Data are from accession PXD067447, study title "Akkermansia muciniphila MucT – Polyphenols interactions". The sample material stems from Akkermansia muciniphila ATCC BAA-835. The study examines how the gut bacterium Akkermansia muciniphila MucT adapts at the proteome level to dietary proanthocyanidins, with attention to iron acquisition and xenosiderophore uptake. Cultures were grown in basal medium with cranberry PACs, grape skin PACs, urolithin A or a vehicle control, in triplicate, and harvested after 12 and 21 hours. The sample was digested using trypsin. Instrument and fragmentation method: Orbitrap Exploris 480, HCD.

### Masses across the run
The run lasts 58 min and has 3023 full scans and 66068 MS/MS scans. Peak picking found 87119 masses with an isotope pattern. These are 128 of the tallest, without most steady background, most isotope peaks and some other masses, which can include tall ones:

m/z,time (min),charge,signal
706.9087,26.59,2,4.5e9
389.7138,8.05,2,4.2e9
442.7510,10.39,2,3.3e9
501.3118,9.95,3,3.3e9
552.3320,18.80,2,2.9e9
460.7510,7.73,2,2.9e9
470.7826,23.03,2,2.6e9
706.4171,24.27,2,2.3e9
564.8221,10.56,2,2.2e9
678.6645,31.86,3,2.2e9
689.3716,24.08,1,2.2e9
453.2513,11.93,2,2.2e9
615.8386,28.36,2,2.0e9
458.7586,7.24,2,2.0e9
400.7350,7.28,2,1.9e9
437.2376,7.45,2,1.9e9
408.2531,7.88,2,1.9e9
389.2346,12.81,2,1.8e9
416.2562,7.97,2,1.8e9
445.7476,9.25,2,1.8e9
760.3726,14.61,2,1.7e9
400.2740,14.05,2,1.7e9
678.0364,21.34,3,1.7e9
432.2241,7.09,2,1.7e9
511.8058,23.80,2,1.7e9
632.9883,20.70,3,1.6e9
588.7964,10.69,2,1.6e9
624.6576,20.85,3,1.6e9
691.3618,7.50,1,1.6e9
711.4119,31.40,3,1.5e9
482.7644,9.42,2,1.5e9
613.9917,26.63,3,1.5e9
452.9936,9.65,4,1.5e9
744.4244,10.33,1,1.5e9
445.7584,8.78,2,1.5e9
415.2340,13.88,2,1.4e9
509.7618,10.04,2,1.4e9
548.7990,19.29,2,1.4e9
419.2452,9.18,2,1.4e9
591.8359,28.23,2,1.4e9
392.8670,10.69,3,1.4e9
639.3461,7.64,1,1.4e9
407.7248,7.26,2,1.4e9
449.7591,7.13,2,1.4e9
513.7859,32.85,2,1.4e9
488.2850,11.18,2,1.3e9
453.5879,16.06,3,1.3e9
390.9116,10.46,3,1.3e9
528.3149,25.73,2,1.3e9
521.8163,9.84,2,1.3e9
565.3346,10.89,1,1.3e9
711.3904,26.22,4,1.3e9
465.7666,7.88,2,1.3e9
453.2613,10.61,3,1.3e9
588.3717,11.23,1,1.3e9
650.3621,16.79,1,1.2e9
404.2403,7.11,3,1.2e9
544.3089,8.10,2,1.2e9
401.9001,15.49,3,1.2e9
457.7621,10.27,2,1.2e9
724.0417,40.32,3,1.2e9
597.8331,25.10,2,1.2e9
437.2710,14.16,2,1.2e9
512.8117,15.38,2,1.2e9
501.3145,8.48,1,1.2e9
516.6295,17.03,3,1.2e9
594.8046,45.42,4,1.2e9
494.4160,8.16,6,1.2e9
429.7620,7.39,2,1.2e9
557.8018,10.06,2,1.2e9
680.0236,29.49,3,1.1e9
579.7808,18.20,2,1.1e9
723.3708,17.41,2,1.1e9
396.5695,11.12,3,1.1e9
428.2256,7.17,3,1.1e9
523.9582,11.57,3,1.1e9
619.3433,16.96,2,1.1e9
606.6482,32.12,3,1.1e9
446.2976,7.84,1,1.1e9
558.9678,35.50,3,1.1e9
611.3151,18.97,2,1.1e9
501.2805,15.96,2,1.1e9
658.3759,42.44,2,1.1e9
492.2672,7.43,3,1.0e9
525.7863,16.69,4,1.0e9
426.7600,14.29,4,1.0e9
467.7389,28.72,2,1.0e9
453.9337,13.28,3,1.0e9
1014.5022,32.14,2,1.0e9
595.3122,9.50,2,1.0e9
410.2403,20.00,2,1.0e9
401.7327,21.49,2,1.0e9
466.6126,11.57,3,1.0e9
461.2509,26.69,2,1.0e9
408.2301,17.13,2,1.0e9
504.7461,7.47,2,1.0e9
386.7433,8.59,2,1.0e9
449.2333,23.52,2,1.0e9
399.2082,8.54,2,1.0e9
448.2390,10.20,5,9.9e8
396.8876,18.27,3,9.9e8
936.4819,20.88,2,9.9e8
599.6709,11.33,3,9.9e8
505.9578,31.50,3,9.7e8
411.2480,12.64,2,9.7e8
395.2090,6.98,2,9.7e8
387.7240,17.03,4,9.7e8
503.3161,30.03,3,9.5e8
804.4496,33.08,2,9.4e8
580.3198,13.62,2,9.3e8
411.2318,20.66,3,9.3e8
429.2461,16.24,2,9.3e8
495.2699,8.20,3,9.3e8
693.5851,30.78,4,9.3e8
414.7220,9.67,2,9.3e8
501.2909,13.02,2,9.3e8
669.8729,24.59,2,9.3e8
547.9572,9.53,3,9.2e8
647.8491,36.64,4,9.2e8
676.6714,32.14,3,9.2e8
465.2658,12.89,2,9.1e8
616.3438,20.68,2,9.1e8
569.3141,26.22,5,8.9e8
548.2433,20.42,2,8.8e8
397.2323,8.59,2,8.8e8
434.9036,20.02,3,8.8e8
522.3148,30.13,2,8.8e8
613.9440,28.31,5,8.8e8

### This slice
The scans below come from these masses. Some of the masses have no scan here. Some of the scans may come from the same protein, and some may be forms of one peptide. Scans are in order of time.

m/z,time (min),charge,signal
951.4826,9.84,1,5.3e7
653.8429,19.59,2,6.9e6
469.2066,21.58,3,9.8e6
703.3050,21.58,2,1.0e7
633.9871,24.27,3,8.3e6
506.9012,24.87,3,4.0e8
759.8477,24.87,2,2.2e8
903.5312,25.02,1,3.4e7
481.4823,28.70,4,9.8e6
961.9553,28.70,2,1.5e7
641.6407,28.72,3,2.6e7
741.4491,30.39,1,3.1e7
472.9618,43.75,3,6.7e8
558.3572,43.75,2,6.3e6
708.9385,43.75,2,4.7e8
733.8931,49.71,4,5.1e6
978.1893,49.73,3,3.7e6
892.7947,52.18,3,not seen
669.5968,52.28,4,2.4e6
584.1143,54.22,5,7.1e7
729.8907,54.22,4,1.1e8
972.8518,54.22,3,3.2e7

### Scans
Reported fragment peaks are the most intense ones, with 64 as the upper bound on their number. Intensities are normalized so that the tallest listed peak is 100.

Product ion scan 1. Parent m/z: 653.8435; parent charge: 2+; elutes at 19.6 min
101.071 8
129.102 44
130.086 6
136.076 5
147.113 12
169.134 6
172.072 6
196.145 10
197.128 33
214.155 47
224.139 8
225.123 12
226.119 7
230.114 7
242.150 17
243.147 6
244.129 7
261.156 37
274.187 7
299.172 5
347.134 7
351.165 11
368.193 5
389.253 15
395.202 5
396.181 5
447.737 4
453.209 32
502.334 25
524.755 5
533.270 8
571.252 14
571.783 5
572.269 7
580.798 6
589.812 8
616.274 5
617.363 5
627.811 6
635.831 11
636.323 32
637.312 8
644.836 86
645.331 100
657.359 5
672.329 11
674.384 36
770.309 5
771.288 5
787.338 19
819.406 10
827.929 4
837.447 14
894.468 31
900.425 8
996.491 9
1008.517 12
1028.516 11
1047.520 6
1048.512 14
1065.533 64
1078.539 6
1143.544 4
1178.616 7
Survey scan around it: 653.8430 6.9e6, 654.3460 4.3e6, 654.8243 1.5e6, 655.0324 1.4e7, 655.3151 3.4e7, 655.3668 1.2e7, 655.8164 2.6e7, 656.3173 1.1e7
Ions assigned: 645.331 is prec-17^2, 644.836 is prec-18^2, 1065.533 is y10, 214.155 is a2, 129.102 is y1-18, 261.156 is y2, 674.384 is y6, 453.209 is b5-17, 894.468 is y8, 502.334 is y4, 787.338 is b8-18, 242.150 is b2, 389.253 is y3, 837.447 is y7, 1048.512 is y10-17, 147.113 is y1, 1008.517 is y9, 225.123 is b2-17, 1028.516 is b10-18, 224.139 is b2-18, 900.425 is b9-18, 101.071 is a1, 533.270 is y10^2, 589.812 is y11^2, 1178.616 is y11, 244.129 is y2-17, 572.269 is b11-17^2, 172.072 is int GN, 243.147 is y2-18, 1047.520 is y10-18, 130.086 is y1-17, 571.783 is b11-18^2, 136.076 is Y immonium, 524.755 is y10-17^2, 617.363 is y5, 299.172 is b3, 657.359 is y6-17, 616.274 is b6-17, 395.202 is b4-18, 1143.544 is b11-17, 447.737 is y8^2
Possible sequences: {"QLGNGYGDLKNK": "firm"}

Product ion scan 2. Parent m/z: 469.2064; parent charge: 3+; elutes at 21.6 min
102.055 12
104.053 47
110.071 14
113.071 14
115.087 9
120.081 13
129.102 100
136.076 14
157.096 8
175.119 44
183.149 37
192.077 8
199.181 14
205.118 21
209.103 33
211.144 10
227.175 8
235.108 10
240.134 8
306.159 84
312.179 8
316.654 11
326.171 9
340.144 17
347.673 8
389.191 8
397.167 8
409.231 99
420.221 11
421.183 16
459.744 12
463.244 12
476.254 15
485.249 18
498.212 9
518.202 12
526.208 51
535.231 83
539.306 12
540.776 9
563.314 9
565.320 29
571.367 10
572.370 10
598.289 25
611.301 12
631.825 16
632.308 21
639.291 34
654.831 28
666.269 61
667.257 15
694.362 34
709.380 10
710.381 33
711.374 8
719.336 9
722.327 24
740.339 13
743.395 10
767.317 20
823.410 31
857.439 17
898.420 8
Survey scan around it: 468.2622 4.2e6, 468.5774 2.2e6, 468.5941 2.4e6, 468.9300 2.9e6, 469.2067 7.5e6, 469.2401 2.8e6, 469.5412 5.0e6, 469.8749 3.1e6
Ions assigned: 306.159 is y2, 535.231 is y4, 666.269 is y5, 526.208 is b5, 104.053 is M immonium, 175.119 is y1, 639.291 is b6, 209.103 is b2, 722.327 is b7-18, 767.317 is y6, 340.144 is b3, 421.183 is y3, 110.071 is H immonium, 740.339 is b7, 611.301 is a6, 102.055 is E immonium, 518.202 is y4-17, 498.212 is a5, 397.167 is b4
Possible sequences: {"AHMGELTMNDMR": "firm"}

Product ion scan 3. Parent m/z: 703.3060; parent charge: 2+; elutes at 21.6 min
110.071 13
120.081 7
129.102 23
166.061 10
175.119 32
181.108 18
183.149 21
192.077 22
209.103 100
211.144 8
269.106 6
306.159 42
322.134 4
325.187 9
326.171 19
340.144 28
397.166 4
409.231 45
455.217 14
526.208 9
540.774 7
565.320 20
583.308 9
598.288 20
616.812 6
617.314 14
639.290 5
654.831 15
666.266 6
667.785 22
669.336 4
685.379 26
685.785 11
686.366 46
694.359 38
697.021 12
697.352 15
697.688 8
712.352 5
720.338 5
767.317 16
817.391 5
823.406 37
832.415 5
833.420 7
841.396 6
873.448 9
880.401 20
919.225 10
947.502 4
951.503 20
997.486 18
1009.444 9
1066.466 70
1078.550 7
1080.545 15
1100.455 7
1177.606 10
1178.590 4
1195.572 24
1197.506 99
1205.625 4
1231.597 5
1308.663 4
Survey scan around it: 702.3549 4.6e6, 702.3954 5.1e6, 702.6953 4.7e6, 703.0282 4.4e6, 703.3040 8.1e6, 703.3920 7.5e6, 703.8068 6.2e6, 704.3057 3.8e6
The same neutral mass as scan 2, in a different charge state and at about the same time. The peaks in common include scan 2's b3, b4, b5, b6, y1, y2, y5 and y6.
Ions assigned: 209.103 is b2, 1197.506 is y10, 1066.466 is y9, 306.159 is y2, 175.119 is y1, 340.144 is b3, 667.785 is y11^2, 880.401 is y7, 181.108 is a2, 767.317 is y6, 110.071 is H immonium, 526.208 is b5, 1009.444 is y8, 1100.455 is b10, 269.106 is int HM, 666.266 is y5, 639.290 is b6, 397.166 is b4, 322.134 is b3-18
Possible sequences: {"AHMGELTMNDMR": "firm"}

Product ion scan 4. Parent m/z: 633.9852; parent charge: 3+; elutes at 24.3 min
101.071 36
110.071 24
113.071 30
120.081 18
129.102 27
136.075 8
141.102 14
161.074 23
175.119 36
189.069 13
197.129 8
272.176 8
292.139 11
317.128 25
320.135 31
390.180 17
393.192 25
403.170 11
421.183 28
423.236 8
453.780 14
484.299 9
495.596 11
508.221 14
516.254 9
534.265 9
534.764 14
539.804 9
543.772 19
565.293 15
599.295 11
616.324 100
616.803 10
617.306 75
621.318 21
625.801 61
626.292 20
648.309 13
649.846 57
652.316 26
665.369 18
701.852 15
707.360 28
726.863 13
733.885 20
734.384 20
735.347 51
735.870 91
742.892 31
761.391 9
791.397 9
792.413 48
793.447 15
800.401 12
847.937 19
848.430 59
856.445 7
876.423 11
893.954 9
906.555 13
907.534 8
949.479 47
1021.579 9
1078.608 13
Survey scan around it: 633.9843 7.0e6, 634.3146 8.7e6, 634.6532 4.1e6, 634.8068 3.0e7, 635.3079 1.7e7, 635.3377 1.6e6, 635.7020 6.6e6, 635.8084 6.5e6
Ions assigned: 735.870 is y13^2, 649.846 is y11^2, 792.413 is y14^2, 101.071 is Q immonium, 175.119 is y1, 707.360 is y12^2, 317.128 is b3, 161.074 is a2, 847.937 is y15-17^2, 120.081 is F immonium, 665.369 is y5, 453.780 is y7^2, 189.069 is b2, 906.555 is y7, 726.863 is y13-18^2, 1078.608 is y9, 539.804 is y9^2, 1021.579 is y8, 136.075 is Y immonium, 423.236 is y3, 856.445 is y15^2
Possible sequences: {"GMQLGN(+0.98)GYGDLKNKTFR": "firm"}

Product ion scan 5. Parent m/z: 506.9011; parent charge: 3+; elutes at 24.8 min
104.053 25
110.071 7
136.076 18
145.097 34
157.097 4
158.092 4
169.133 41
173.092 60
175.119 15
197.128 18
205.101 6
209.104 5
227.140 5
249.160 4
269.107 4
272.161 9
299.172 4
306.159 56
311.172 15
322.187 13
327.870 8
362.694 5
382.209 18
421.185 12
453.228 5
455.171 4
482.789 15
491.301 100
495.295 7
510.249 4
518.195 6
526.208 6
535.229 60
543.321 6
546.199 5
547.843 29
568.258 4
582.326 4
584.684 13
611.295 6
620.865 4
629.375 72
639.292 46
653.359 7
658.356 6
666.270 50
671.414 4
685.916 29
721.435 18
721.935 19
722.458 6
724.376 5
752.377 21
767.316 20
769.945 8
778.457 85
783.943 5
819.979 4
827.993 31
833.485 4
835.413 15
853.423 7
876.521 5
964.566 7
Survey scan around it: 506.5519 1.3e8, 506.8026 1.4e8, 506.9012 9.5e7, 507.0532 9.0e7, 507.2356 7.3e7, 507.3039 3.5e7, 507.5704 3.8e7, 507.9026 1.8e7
Relative to scan 3, this peptide measures about 113.08 Da heavier. Recurring here: scan 3's y1, y2, y5 and y6. Shifted by that mass: scan 3's b2 to 322.187 (b3 here), b3 to 453.228 (b4 here), b4 to 510.249 (b5 here), b5 to 639.292 (b6 here), b6 to 752.377 (b7 here).
Ions assigned: 535.229 is y4, 306.159 is y2, 666.270 is y5, 639.292 is b6, 104.053 is M immonium, 752.377 is b7, 767.316 is y6, 175.119 is y1, 835.413 is b8-18, 322.187 is b3, 421.185 is y3, 110.071 is H immonium, 853.423 is b8, 611.295 is a6, 453.228 is b4, 724.376 is a7, 158.092 is y1-17, 510.249 is b5, 455.171 is int HMGE
Possible sequences: {"IAHMGELTMNDMR": "firm"}
Looks chimeric with: TAVPVNALYLPGRKPAVTR/4 at m/z 506.55, with 173.092 is b2, 272.161 is b3, 543.321 is y5, 582.326 is b6, 653.359 is b7

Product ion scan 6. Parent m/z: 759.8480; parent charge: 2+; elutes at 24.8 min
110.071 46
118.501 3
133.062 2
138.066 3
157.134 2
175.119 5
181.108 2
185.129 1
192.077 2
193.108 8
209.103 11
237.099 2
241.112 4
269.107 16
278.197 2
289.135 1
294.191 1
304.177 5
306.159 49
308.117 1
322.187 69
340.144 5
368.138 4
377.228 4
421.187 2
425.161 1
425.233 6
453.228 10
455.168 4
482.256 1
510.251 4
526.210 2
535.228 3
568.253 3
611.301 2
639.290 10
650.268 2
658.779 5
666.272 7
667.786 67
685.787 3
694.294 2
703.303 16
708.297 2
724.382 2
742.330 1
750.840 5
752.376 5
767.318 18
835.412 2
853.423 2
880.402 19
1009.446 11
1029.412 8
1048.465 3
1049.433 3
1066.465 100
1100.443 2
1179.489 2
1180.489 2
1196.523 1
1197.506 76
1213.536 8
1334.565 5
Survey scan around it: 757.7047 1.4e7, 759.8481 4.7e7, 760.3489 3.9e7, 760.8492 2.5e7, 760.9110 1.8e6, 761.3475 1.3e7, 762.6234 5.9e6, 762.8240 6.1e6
Same neutral mass as scan 5, at another charge and at about the same time. The peaks in common include that scan's b7, b8, y1, y2, y3, y4, y5 and y6.
Ions assigned: 1066.465 is y9, 1197.506 is y10, 322.187 is b3, 667.786 is y11^2, 306.159 is y2, 110.071 is H immonium, 880.402 is y7, 767.318 is y6, 269.107 is int HM, 703.303 is y12^2, 209.103 is int AH, 1009.446 is y8, 453.228 is b4, 639.290 is b6, 1213.536 is b11, 666.272 is y5, 425.233 is a4, 752.376 is b7, 1334.565 is y11, 175.119 is y1, 304.177 is b3-18, 750.840 is prec-18^2, 340.144 is int AHM, 658.779 is y11-18^2, 241.112 is int HM-28, 510.251 is b5, 455.168 is int HMGE, 535.228 is y4, 1049.433 is y9-17, 157.134 is a2, 1180.489 is y10-17, 853.423 is b8, 694.294 is y12-18^2, 611.301 is a6, 181.108 is int AH-28, 1179.489 is y10-18, 421.187 is y3, 835.412 is b8-18, 724.382 is a7, 482.256 is a5, 185.129 is b2, 289.135 is y2-17, 294.191 is a3
Possible sequences: {"IAHMGELTMNDMR": "firm"}

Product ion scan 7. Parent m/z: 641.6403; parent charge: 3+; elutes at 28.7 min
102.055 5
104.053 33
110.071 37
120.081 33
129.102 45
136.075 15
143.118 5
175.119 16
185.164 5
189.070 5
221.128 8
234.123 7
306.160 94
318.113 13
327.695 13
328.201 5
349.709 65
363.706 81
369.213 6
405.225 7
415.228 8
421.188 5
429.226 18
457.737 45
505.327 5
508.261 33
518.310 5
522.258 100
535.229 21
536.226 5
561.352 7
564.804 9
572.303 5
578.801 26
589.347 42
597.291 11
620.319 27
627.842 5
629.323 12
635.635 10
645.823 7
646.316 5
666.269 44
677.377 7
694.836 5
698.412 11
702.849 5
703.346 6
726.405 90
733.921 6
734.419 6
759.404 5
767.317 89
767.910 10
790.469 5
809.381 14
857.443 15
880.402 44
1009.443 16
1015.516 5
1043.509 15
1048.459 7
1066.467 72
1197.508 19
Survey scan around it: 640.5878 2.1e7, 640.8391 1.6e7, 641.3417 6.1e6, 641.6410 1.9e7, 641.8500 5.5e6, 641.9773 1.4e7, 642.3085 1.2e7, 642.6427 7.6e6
Against scan 5, this peptide measures about 404.22 Da heavier. Recurring here: that scan's y1, y2, y3, y4, y5 and y6. Moved by the same mass: scan 5's b3 to 726.405 (b6 here), b4 to 857.443 (b7 here), b6 to 1043.509 (b9 here).
Ions assigned: 522.258 is b9^2, 306.160 is y2, 726.405 is b6, 767.317 is y6, 363.706 is b6^2, 1066.467 is y9, 457.737 is b8^2, 666.269 is y5, 880.402 is y7, 589.347 is b5, 110.071 is H immonium, 104.053 is M immonium, 120.081 is F immonium, 620.319 is b11-18^2, 578.801 is b10^2, 535.229 is y4, 1197.508 is y10, 429.226 is b7^2, 1009.443 is y8, 175.119 is y1, 1043.509 is b9, 857.443 is b7, 809.381 is b14^2, 318.113 is int MGE, 629.323 is b11^2, 698.412 is a6, 635.635 is prec-18^3, 221.128 is a2, 405.225 is b3, 561.352 is a5, 1048.459 is y9-18, 1015.516 is a9, 189.070 is int MG, 421.188 is y3, 102.055 is E immonium, 518.310 is b4
Possible sequences: {"TFRIAHMGELTMNDMR": "firm"}

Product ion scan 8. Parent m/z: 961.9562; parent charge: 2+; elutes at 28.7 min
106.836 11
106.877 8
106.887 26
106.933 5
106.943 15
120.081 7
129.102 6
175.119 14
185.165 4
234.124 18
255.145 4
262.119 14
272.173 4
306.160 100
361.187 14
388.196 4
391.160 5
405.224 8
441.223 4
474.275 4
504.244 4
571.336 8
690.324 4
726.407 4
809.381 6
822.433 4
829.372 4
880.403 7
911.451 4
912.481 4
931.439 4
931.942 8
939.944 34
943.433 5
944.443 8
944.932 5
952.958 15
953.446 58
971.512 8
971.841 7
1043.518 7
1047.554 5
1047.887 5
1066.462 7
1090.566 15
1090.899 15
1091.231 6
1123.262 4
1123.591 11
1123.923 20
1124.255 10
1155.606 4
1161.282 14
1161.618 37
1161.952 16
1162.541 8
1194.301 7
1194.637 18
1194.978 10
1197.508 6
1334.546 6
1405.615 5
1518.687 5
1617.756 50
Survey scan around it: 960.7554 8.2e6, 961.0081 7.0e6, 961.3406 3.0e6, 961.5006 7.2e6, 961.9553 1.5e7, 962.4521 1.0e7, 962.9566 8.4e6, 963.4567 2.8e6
Same neutral mass as scan 7, at another charge and at about the same time. Shared peaks include scan 7's b6, b9, b14^2, y1, y2, y7, y9 and y10.
Ions assigned: 306.160 is y2, 953.446 is prec-17^2, 1617.756 is b14, 952.958 is prec-18^2, 175.119 is y1, 405.224 is b3, 571.336 is b5-18, 1043.518 is b9, 1066.462 is y9, 880.403 is y7, 120.081 is F immonium, 1197.508 is y10, 809.381 is b14^2, 1405.615 is y12, 1518.687 is y13, 726.407 is b6, 388.196 is b3-17
Possible sequences: {"TFRIAHMGELTMNDMR": "firm"}

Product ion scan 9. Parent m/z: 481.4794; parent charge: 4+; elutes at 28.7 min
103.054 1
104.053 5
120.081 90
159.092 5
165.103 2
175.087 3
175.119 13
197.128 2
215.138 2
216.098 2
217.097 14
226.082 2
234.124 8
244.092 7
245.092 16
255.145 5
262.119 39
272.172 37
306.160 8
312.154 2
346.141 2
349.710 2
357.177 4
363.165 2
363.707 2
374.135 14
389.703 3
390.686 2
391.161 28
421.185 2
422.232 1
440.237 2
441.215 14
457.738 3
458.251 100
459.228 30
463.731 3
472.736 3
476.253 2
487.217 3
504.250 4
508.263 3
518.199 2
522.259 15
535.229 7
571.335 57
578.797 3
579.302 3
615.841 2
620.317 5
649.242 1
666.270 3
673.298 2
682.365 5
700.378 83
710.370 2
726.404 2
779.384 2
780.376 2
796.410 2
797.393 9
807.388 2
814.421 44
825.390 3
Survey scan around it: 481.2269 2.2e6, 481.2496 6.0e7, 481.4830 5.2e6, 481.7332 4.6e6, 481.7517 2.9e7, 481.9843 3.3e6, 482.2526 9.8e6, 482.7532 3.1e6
Same neutral mass as scan 8, at another charge and at about the same time. Shared peaks include scan 8's b6, y1 and y2.
Ions assigned: 120.081 is F immonium, 571.335 is b5-18, 522.259 is b9^2, 175.119 is y1, 306.160 is y2, 535.229 is y4, 620.317 is b11-18^2, 104.053 is M immonium, 457.738 is b8^2, 579.302 is b10^2 iso1, 578.797 is b10^2, 666.270 is y5, 726.404 is b6, 363.707 is b6^2, 421.185 is y3, 518.199 is y4-17, 649.242 is y5-17
Possible sequences: {"TFRIAHMGELTMNDMR": "good"}
Looks chimeric with: FNEIWPR/2 at m/z 481.25, with 262.119 is b2, 272.172 is y2, 391.161 is b3, 458.251 is y3, 700.378 is y5, 814.421 is y6

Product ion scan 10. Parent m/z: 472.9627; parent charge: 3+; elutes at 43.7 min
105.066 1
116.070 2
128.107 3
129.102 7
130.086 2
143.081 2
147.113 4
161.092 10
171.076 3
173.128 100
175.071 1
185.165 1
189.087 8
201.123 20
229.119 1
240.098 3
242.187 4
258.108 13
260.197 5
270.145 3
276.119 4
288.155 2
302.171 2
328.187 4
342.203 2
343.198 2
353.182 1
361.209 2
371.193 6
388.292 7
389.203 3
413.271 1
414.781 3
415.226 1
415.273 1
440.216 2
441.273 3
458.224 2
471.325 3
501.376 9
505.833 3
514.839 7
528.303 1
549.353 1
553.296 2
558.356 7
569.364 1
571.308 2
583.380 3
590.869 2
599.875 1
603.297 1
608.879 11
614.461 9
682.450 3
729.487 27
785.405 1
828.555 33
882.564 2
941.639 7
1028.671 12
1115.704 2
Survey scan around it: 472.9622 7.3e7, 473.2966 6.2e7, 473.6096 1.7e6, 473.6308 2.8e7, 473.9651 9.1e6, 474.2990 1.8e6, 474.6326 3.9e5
Ions assigned: 173.128 is a2, 828.555 is y7, 729.487 is y6, 201.123 is b2, 258.108 is int TSS-18, 1028.671 is y9, 608.879 is y11^2, 161.092 is int TS-28, 501.376 is y4, 614.461 is y5, 189.087 is int TS, 941.639 is y8, 388.292 is y3, 514.839 is y9^2, 558.356 is y10^2, 129.102 is y1-18, 371.193 is b4-18, 260.197 is y2, 276.119 is int TSS, 147.113 is y1, 242.187 is y2-18, 328.187 is int IVD, 270.145 is int SSI-18, 171.076 is int TS-18, 414.781 is y7^2, 505.833 is y9-18^2, 389.203 is b4, 441.273 is int IVDI, 471.325 is y8^2, 571.308 is b6-18, 361.209 is a4, 1115.704 is y10, 302.171 is b3, 458.224 is b5-18, 130.086 is y1-17, 288.155 is int SSI, 342.203 is int DIL, 599.875 is y11-18^2, 229.119 is int DI, 785.405 is b8-18, 175.071 is int SS, 549.353 is y10-18^2
Possible sequences: {"SITSSIVDILKLK": "firm"}

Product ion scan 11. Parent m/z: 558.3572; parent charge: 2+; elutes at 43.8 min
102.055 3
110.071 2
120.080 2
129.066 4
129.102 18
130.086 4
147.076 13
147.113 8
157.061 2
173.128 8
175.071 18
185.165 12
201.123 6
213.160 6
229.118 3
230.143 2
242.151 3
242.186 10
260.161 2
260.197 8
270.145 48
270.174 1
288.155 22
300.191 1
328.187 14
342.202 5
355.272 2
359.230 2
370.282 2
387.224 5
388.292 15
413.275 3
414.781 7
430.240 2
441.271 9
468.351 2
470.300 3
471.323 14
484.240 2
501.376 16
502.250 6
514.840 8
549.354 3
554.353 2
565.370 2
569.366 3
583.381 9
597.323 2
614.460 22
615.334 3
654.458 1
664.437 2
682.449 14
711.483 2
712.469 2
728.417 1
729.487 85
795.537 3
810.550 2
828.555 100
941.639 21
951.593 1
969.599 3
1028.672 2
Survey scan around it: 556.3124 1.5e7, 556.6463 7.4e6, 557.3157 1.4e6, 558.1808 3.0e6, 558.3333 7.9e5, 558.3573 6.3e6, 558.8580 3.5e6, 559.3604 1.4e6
Compared with scan 10, the neutral mass is about 301.17 Da lighter. The two peak together, so the shorter may have broken off the longer in the ion source. The peaks in common include that scan's y5, y6, y7, y7^2, y8, y8^2, y9 and y9^2.
Ions assigned: 828.555 is y7, 729.487 is y6, 270.145 is b3-18, 288.155 is b3, 614.460 is y5, 941.639 is y8, 129.102 is y1-18, 175.071 is b2, 501.376 is y4, 388.292 is y3, 328.187 is int IVD, 471.323 is y8^2, 147.076 is a2, 185.165 is int IV-28, 242.186 is y2-18, 441.271 is int IVDI, 260.197 is y2, 147.113 is y1, 173.128 is int SI-28, 514.840 is y9^2, 414.781 is y7^2, 213.160 is int IV, 502.250 is b5, 201.123 is int SI, 342.202 is int DIL, 387.224 is b4, 130.086 is y1-17, 229.118 is int DI, 615.334 is b6, 549.354 is prec-18^2, 470.300 is int DILK, 969.599 is b9, 484.240 is b5-18, 711.483 is y6-18, 260.161 is a3, 468.351 is int ILKL, 810.550 is y7-18, 597.323 is b6-18, 359.230 is a4, 370.282 is y3-18, 1028.672 is y9, 355.272 is int ILK, 157.061 is b2-18, 951.593 is b9-18, 300.191 is int SIV, 728.417 is b7
Possible sequences: {"SSIVDILKLK": "firm"}

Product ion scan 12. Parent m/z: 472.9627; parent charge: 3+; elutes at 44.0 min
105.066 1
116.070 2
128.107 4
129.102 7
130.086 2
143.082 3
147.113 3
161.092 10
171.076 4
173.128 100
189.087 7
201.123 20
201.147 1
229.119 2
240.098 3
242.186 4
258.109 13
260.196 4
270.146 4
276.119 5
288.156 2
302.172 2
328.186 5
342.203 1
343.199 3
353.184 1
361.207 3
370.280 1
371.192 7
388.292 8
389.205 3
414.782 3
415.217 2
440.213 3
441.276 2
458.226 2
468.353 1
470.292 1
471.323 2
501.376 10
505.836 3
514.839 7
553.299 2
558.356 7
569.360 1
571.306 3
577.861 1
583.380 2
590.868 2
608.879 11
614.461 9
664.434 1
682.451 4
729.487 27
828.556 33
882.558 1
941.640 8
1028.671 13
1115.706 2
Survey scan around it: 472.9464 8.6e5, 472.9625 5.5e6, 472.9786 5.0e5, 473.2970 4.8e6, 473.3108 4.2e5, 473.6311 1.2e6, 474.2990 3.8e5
The same precursor as scan 10 and at about the same time. Shared peaks include scan 10's y7^2, y8, y8^2, y9, y9^2, y10, y10^2 and y11^2.
Ions assigned: 173.128 is a2, 828.556 is y7, 729.487 is y6, 201.123 is b2, 258.109 is int TSS-18, 1028.671 is y9, 608.879 is y11^2, 161.092 is int TS-28, 501.376 is y4, 614.461 is y5, 941.640 is y8, 388.292 is y3, 189.087 is int TS, 129.102 is y1-18, 371.192 is b4-18, 558.356 is y10^2, 514.839 is y9^2, 328.186 is int IVD, 276.119 is int TSS, 242.186 is y2-18, 171.076 is int TS-18, 260.196 is y2, 270.146 is int SSI-18, 147.113 is y1, 571.306 is b6-18, 505.836 is y9-18^2, 414.782 is y7^2, 389.205 is b4, 361.207 is a4, 1115.706 is y10, 415.217 is int SIVD, 471.323 is y8^2, 458.226 is b5-18, 302.172 is b3, 229.119 is int DI, 130.086 is y1-17, 288.156 is int SSI, 342.203 is int DIL, 468.353 is int ILKL, 370.280 is y3-18
Possible sequences: {"SITSSIVDILKLK": "firm"}

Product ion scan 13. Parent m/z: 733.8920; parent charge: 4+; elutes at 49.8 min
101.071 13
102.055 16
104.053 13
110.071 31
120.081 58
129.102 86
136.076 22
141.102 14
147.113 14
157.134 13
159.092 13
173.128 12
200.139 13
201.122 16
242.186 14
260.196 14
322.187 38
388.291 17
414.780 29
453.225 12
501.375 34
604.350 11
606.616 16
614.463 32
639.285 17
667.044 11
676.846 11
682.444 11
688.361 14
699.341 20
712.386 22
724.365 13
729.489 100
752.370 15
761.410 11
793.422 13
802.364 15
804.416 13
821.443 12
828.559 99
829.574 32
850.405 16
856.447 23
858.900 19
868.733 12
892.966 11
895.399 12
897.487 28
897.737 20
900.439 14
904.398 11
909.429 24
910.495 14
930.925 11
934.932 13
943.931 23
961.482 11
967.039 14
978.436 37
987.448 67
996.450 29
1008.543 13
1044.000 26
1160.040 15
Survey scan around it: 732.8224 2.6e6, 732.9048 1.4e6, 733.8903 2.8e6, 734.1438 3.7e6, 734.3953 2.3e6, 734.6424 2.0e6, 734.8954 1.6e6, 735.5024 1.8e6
Compared with scan 5, the neutral mass is about 1413.86 Da heavier. The peaks in common include scan 5's b3, b4, b6 and b7.
Ions assigned: 729.489 is y6, 828.559 is y7, 129.102 is y1-18, 987.448 is b18-18^2, 322.187 is b3, 501.375 is y4, 614.463 is y5, 110.071 is H immonium, 414.780 is y7^2, 996.450 is b18^2, 1044.000 is b19-18^2, 909.429 is b16^2, 943.931 is b17-18^2, 858.900 is b15^2, 639.285 is b6, 388.291 is y3, 201.122 is int SI, 102.055 is E immonium, 606.616 is b16^3, 752.370 is b7, 802.364 is b14^2, 1160.040 is b21^2, 967.039 is y17^2, 242.186 is y2-18, 147.113 is y1, 260.196 is y2, 157.134 is a2, 104.053 is M immonium, 453.225 is b4, 173.128 is int SI-28
Possible sequences: {"IAHMGELTM(+15.99)NDMRSITSSIVDILKLK": "good", "IAHMGELTMNDM(+15.99)RSITSSIVDILKLK": "speculative"}

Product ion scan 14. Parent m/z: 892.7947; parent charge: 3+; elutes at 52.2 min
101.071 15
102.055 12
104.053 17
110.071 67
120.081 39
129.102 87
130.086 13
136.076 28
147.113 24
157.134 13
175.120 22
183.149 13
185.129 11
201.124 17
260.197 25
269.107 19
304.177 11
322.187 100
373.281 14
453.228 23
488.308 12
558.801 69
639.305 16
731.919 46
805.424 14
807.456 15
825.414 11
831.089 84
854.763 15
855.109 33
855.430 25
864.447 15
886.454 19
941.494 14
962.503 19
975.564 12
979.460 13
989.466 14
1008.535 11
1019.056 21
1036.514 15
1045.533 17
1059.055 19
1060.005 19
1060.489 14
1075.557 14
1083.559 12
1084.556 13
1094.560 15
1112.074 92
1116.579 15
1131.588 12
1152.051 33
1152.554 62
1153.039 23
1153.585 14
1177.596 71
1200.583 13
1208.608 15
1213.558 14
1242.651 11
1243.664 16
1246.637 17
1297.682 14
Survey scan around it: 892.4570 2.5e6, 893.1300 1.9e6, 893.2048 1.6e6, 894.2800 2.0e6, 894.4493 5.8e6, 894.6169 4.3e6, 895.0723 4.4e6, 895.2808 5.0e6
Ions assigned: 322.187 is b3, 1112.074 is y20^2, 129.102 is y1-18, 831.089 is y22^3, 1177.596 is y21^2, 110.071 is H immonium, 1152.554 is b21^2 iso1, 731.919 is y13^2, 1152.051 is b21^2, 260.197 is y2, 147.113 is y1, 453.228 is b4, 1019.056 is y18^2, 962.503 is y17^2, 269.107 is int HM, 886.454 is prec-18^3, 104.053 is M immonium, 201.124 is int SI, 854.763 is y23^3, 1208.608 is b22^2, 373.281 is y3, 130.086 is y1-17, 979.460 is b18-18^2, 157.134 is a2, 1083.559 is y19^2, 102.055 is E immonium, 488.308 is y4, 975.564 is y9, 304.177 is b3-18, 185.129 is b2
Possible sequences: {"IAHMGELTMNDMRSITSSIVDILK at M+1": "good"}

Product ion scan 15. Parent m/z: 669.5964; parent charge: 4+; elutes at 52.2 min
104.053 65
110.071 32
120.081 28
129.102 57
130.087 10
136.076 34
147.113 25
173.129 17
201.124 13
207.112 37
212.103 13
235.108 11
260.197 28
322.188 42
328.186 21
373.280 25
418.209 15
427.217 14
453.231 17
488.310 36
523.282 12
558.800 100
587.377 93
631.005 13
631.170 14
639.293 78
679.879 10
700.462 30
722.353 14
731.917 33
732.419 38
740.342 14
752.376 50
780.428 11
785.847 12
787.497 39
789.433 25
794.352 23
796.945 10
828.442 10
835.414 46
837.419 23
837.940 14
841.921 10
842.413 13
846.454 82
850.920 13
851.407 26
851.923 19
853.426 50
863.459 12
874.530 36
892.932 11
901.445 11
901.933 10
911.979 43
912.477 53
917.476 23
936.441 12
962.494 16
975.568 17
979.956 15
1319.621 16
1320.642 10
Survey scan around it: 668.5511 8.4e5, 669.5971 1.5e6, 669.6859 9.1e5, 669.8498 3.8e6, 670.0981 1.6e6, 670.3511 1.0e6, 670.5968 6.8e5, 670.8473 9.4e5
Compared with scan 5, this peptide measures about 1156.68 Da heavier. Shared peaks include scan 5's b3, b4, b6, b7 and b8.
Ions assigned: 587.377 is y5, 846.454 is y15^2, 639.293 is b6, 104.053 is M immonium, 129.102 is y1-18, 912.477 is y16^2 iso1, 853.426 is b8, 752.376 is b7, 835.414 is b8-18, 911.979 is y16^2, 322.188 is b3, 787.497 is y7, 732.419 is y13^2 iso1, 874.530 is y8, 488.310 is y4, 731.917 is y13^2, 110.071 is H immonium, 700.462 is y6, 260.197 is y2, 147.113 is y1, 789.433 is y14^2, 373.280 is y3, 794.352 is b14^2, 328.186 is int IVD, 173.129 is int SI-28, 453.231 is b4, 975.568 is y9, 962.494 is y17^2, 979.956 is b18-17^2, 418.209 is b8-18^2, 427.217 is b8^2, 837.940 is y15-17^2, 201.124 is int SI, 785.847 is b14-17^2, 780.428 is y14-18^2, 130.087 is y1-17
Possible sequences: {"IAHMGELTMNDMRSITSSIVDILK": "firm"}

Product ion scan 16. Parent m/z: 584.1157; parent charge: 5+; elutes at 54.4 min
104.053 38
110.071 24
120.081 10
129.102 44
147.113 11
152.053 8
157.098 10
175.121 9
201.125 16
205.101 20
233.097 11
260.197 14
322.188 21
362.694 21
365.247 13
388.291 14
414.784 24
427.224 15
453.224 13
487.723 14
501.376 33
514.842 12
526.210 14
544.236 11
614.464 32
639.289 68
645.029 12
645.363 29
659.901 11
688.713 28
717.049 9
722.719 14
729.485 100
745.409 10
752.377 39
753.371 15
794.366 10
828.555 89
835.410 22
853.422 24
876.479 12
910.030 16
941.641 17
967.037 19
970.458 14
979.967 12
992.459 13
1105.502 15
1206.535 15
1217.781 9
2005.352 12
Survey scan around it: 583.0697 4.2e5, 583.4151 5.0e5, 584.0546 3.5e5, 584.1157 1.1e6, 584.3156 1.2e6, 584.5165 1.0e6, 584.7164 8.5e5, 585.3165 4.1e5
Against scan 13, the neutral mass is about 16.00 Da lighter. Shared peaks include scan 13's y2, y3, y4, y5, y6, y7, y7^2 and y17^2. Moved by the same mass, divided by the ion's charge: scan 13's b14^2 to 794.366.
Ions assigned: 729.485 is y6, 828.555 is y7, 639.289 is b6, 129.102 is y1-18, 752.377 is b7, 104.053 is M immonium, 501.376 is y4, 614.464 is y5, 688.713 is y18^3, 110.071 is H immonium, 414.784 is y7^2, 853.422 is b8, 835.410 is b8-18, 322.188 is b3, 205.101 is int TM-28, 967.037 is y17^2, 941.641 is y8, 201.125 is int SI, 910.030 is y16^2, 260.197 is y2, 388.291 is y3, 365.247 is y6^2, 453.224 is b4, 514.842 is y9^2, 645.029 is y17^3, 233.097 is int TM, 147.113 is y1, 794.366 is b14^2
Possible sequences: {"IAHMGELTMNDMRSITSSIVDILKLK": "firm"}

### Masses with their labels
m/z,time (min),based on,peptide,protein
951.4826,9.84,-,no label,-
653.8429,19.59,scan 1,QLGNGYGDLKNK,Alanine--glyoxylate transaminase (B2UQ05)
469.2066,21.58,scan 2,AHMGELTMNDMR,Alanine--glyoxylate transaminase (B2UQ05)
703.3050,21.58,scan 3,AHMGELTMNDMR,Alanine--glyoxylate transaminase (B2UQ05)
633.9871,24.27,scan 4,GMQLGN(+0.98)GYGDLKNKTFR,Alanine--glyoxylate transaminase (B2UQ05)
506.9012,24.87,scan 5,IAHMGELTMNDMR,Alanine--glyoxylate transaminase (B2UQ05)
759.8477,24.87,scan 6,IAHMGELTMNDMR,Alanine--glyoxylate transaminase (B2UQ05)
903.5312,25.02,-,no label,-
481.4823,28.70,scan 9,TFRIAHMGELTMNDMR,Alanine--glyoxylate transaminase (B2UQ05)
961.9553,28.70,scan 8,TFRIAHMGELTMNDMR,Alanine--glyoxylate transaminase (B2UQ05)
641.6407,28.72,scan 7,TFRIAHMGELTMNDMR,Alanine--glyoxylate transaminase (B2UQ05)
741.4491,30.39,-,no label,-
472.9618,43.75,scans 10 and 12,SITSSIVDILKLK,Alanine--glyoxylate transaminase (B2UQ05)
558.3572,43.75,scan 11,SSIVDILKLK,Alanine--glyoxylate transaminase (B2UQ05)
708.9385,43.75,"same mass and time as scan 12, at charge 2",SITSSIVDILKLK,Alanine--glyoxylate transaminase (B2UQ05)
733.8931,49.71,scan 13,IAHMGELTM(+15.99)NDMRSITSSIVDILKLK (site uncertain),Alanine--glyoxylate transaminase (B2UQ05)
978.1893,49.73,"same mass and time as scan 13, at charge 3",IAHMGELTM(+15.99)NDMRSITSSIVDILKLK (site uncertain),Alanine--glyoxylate transaminase (B2UQ05)
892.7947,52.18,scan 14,IAHMGELTMNDMRSITSSIVDILK at M+1,Alanine--glyoxylate transaminase (B2UQ05)
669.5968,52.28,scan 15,IAHMGELTMNDMRSITSSIVDILK,Alanine--glyoxylate transaminase (B2UQ05)
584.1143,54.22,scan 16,IAHMGELTMNDMRSITSSIVDILKLK,Alanine--glyoxylate transaminase (B2UQ05)
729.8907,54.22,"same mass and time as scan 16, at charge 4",IAHMGELTMNDMRSITSSIVDILKLK,Alanine--glyoxylate transaminase (B2UQ05)
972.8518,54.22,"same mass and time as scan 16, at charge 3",IAHMGELTMNDMRSITSSIVDILKLK,Alanine--glyoxylate transaminase (B2UQ05)

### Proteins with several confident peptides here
- Scans 1, 2, 3, 4, 5, 6, 7, 8, 9, 10, 11, 12, 13, 14, 15 and 16: 9 peptides of Alanine--glyoxylate transaminase (Amuc_0703, B2UQ05). These scans cover residues 315-357 of its 357 residues.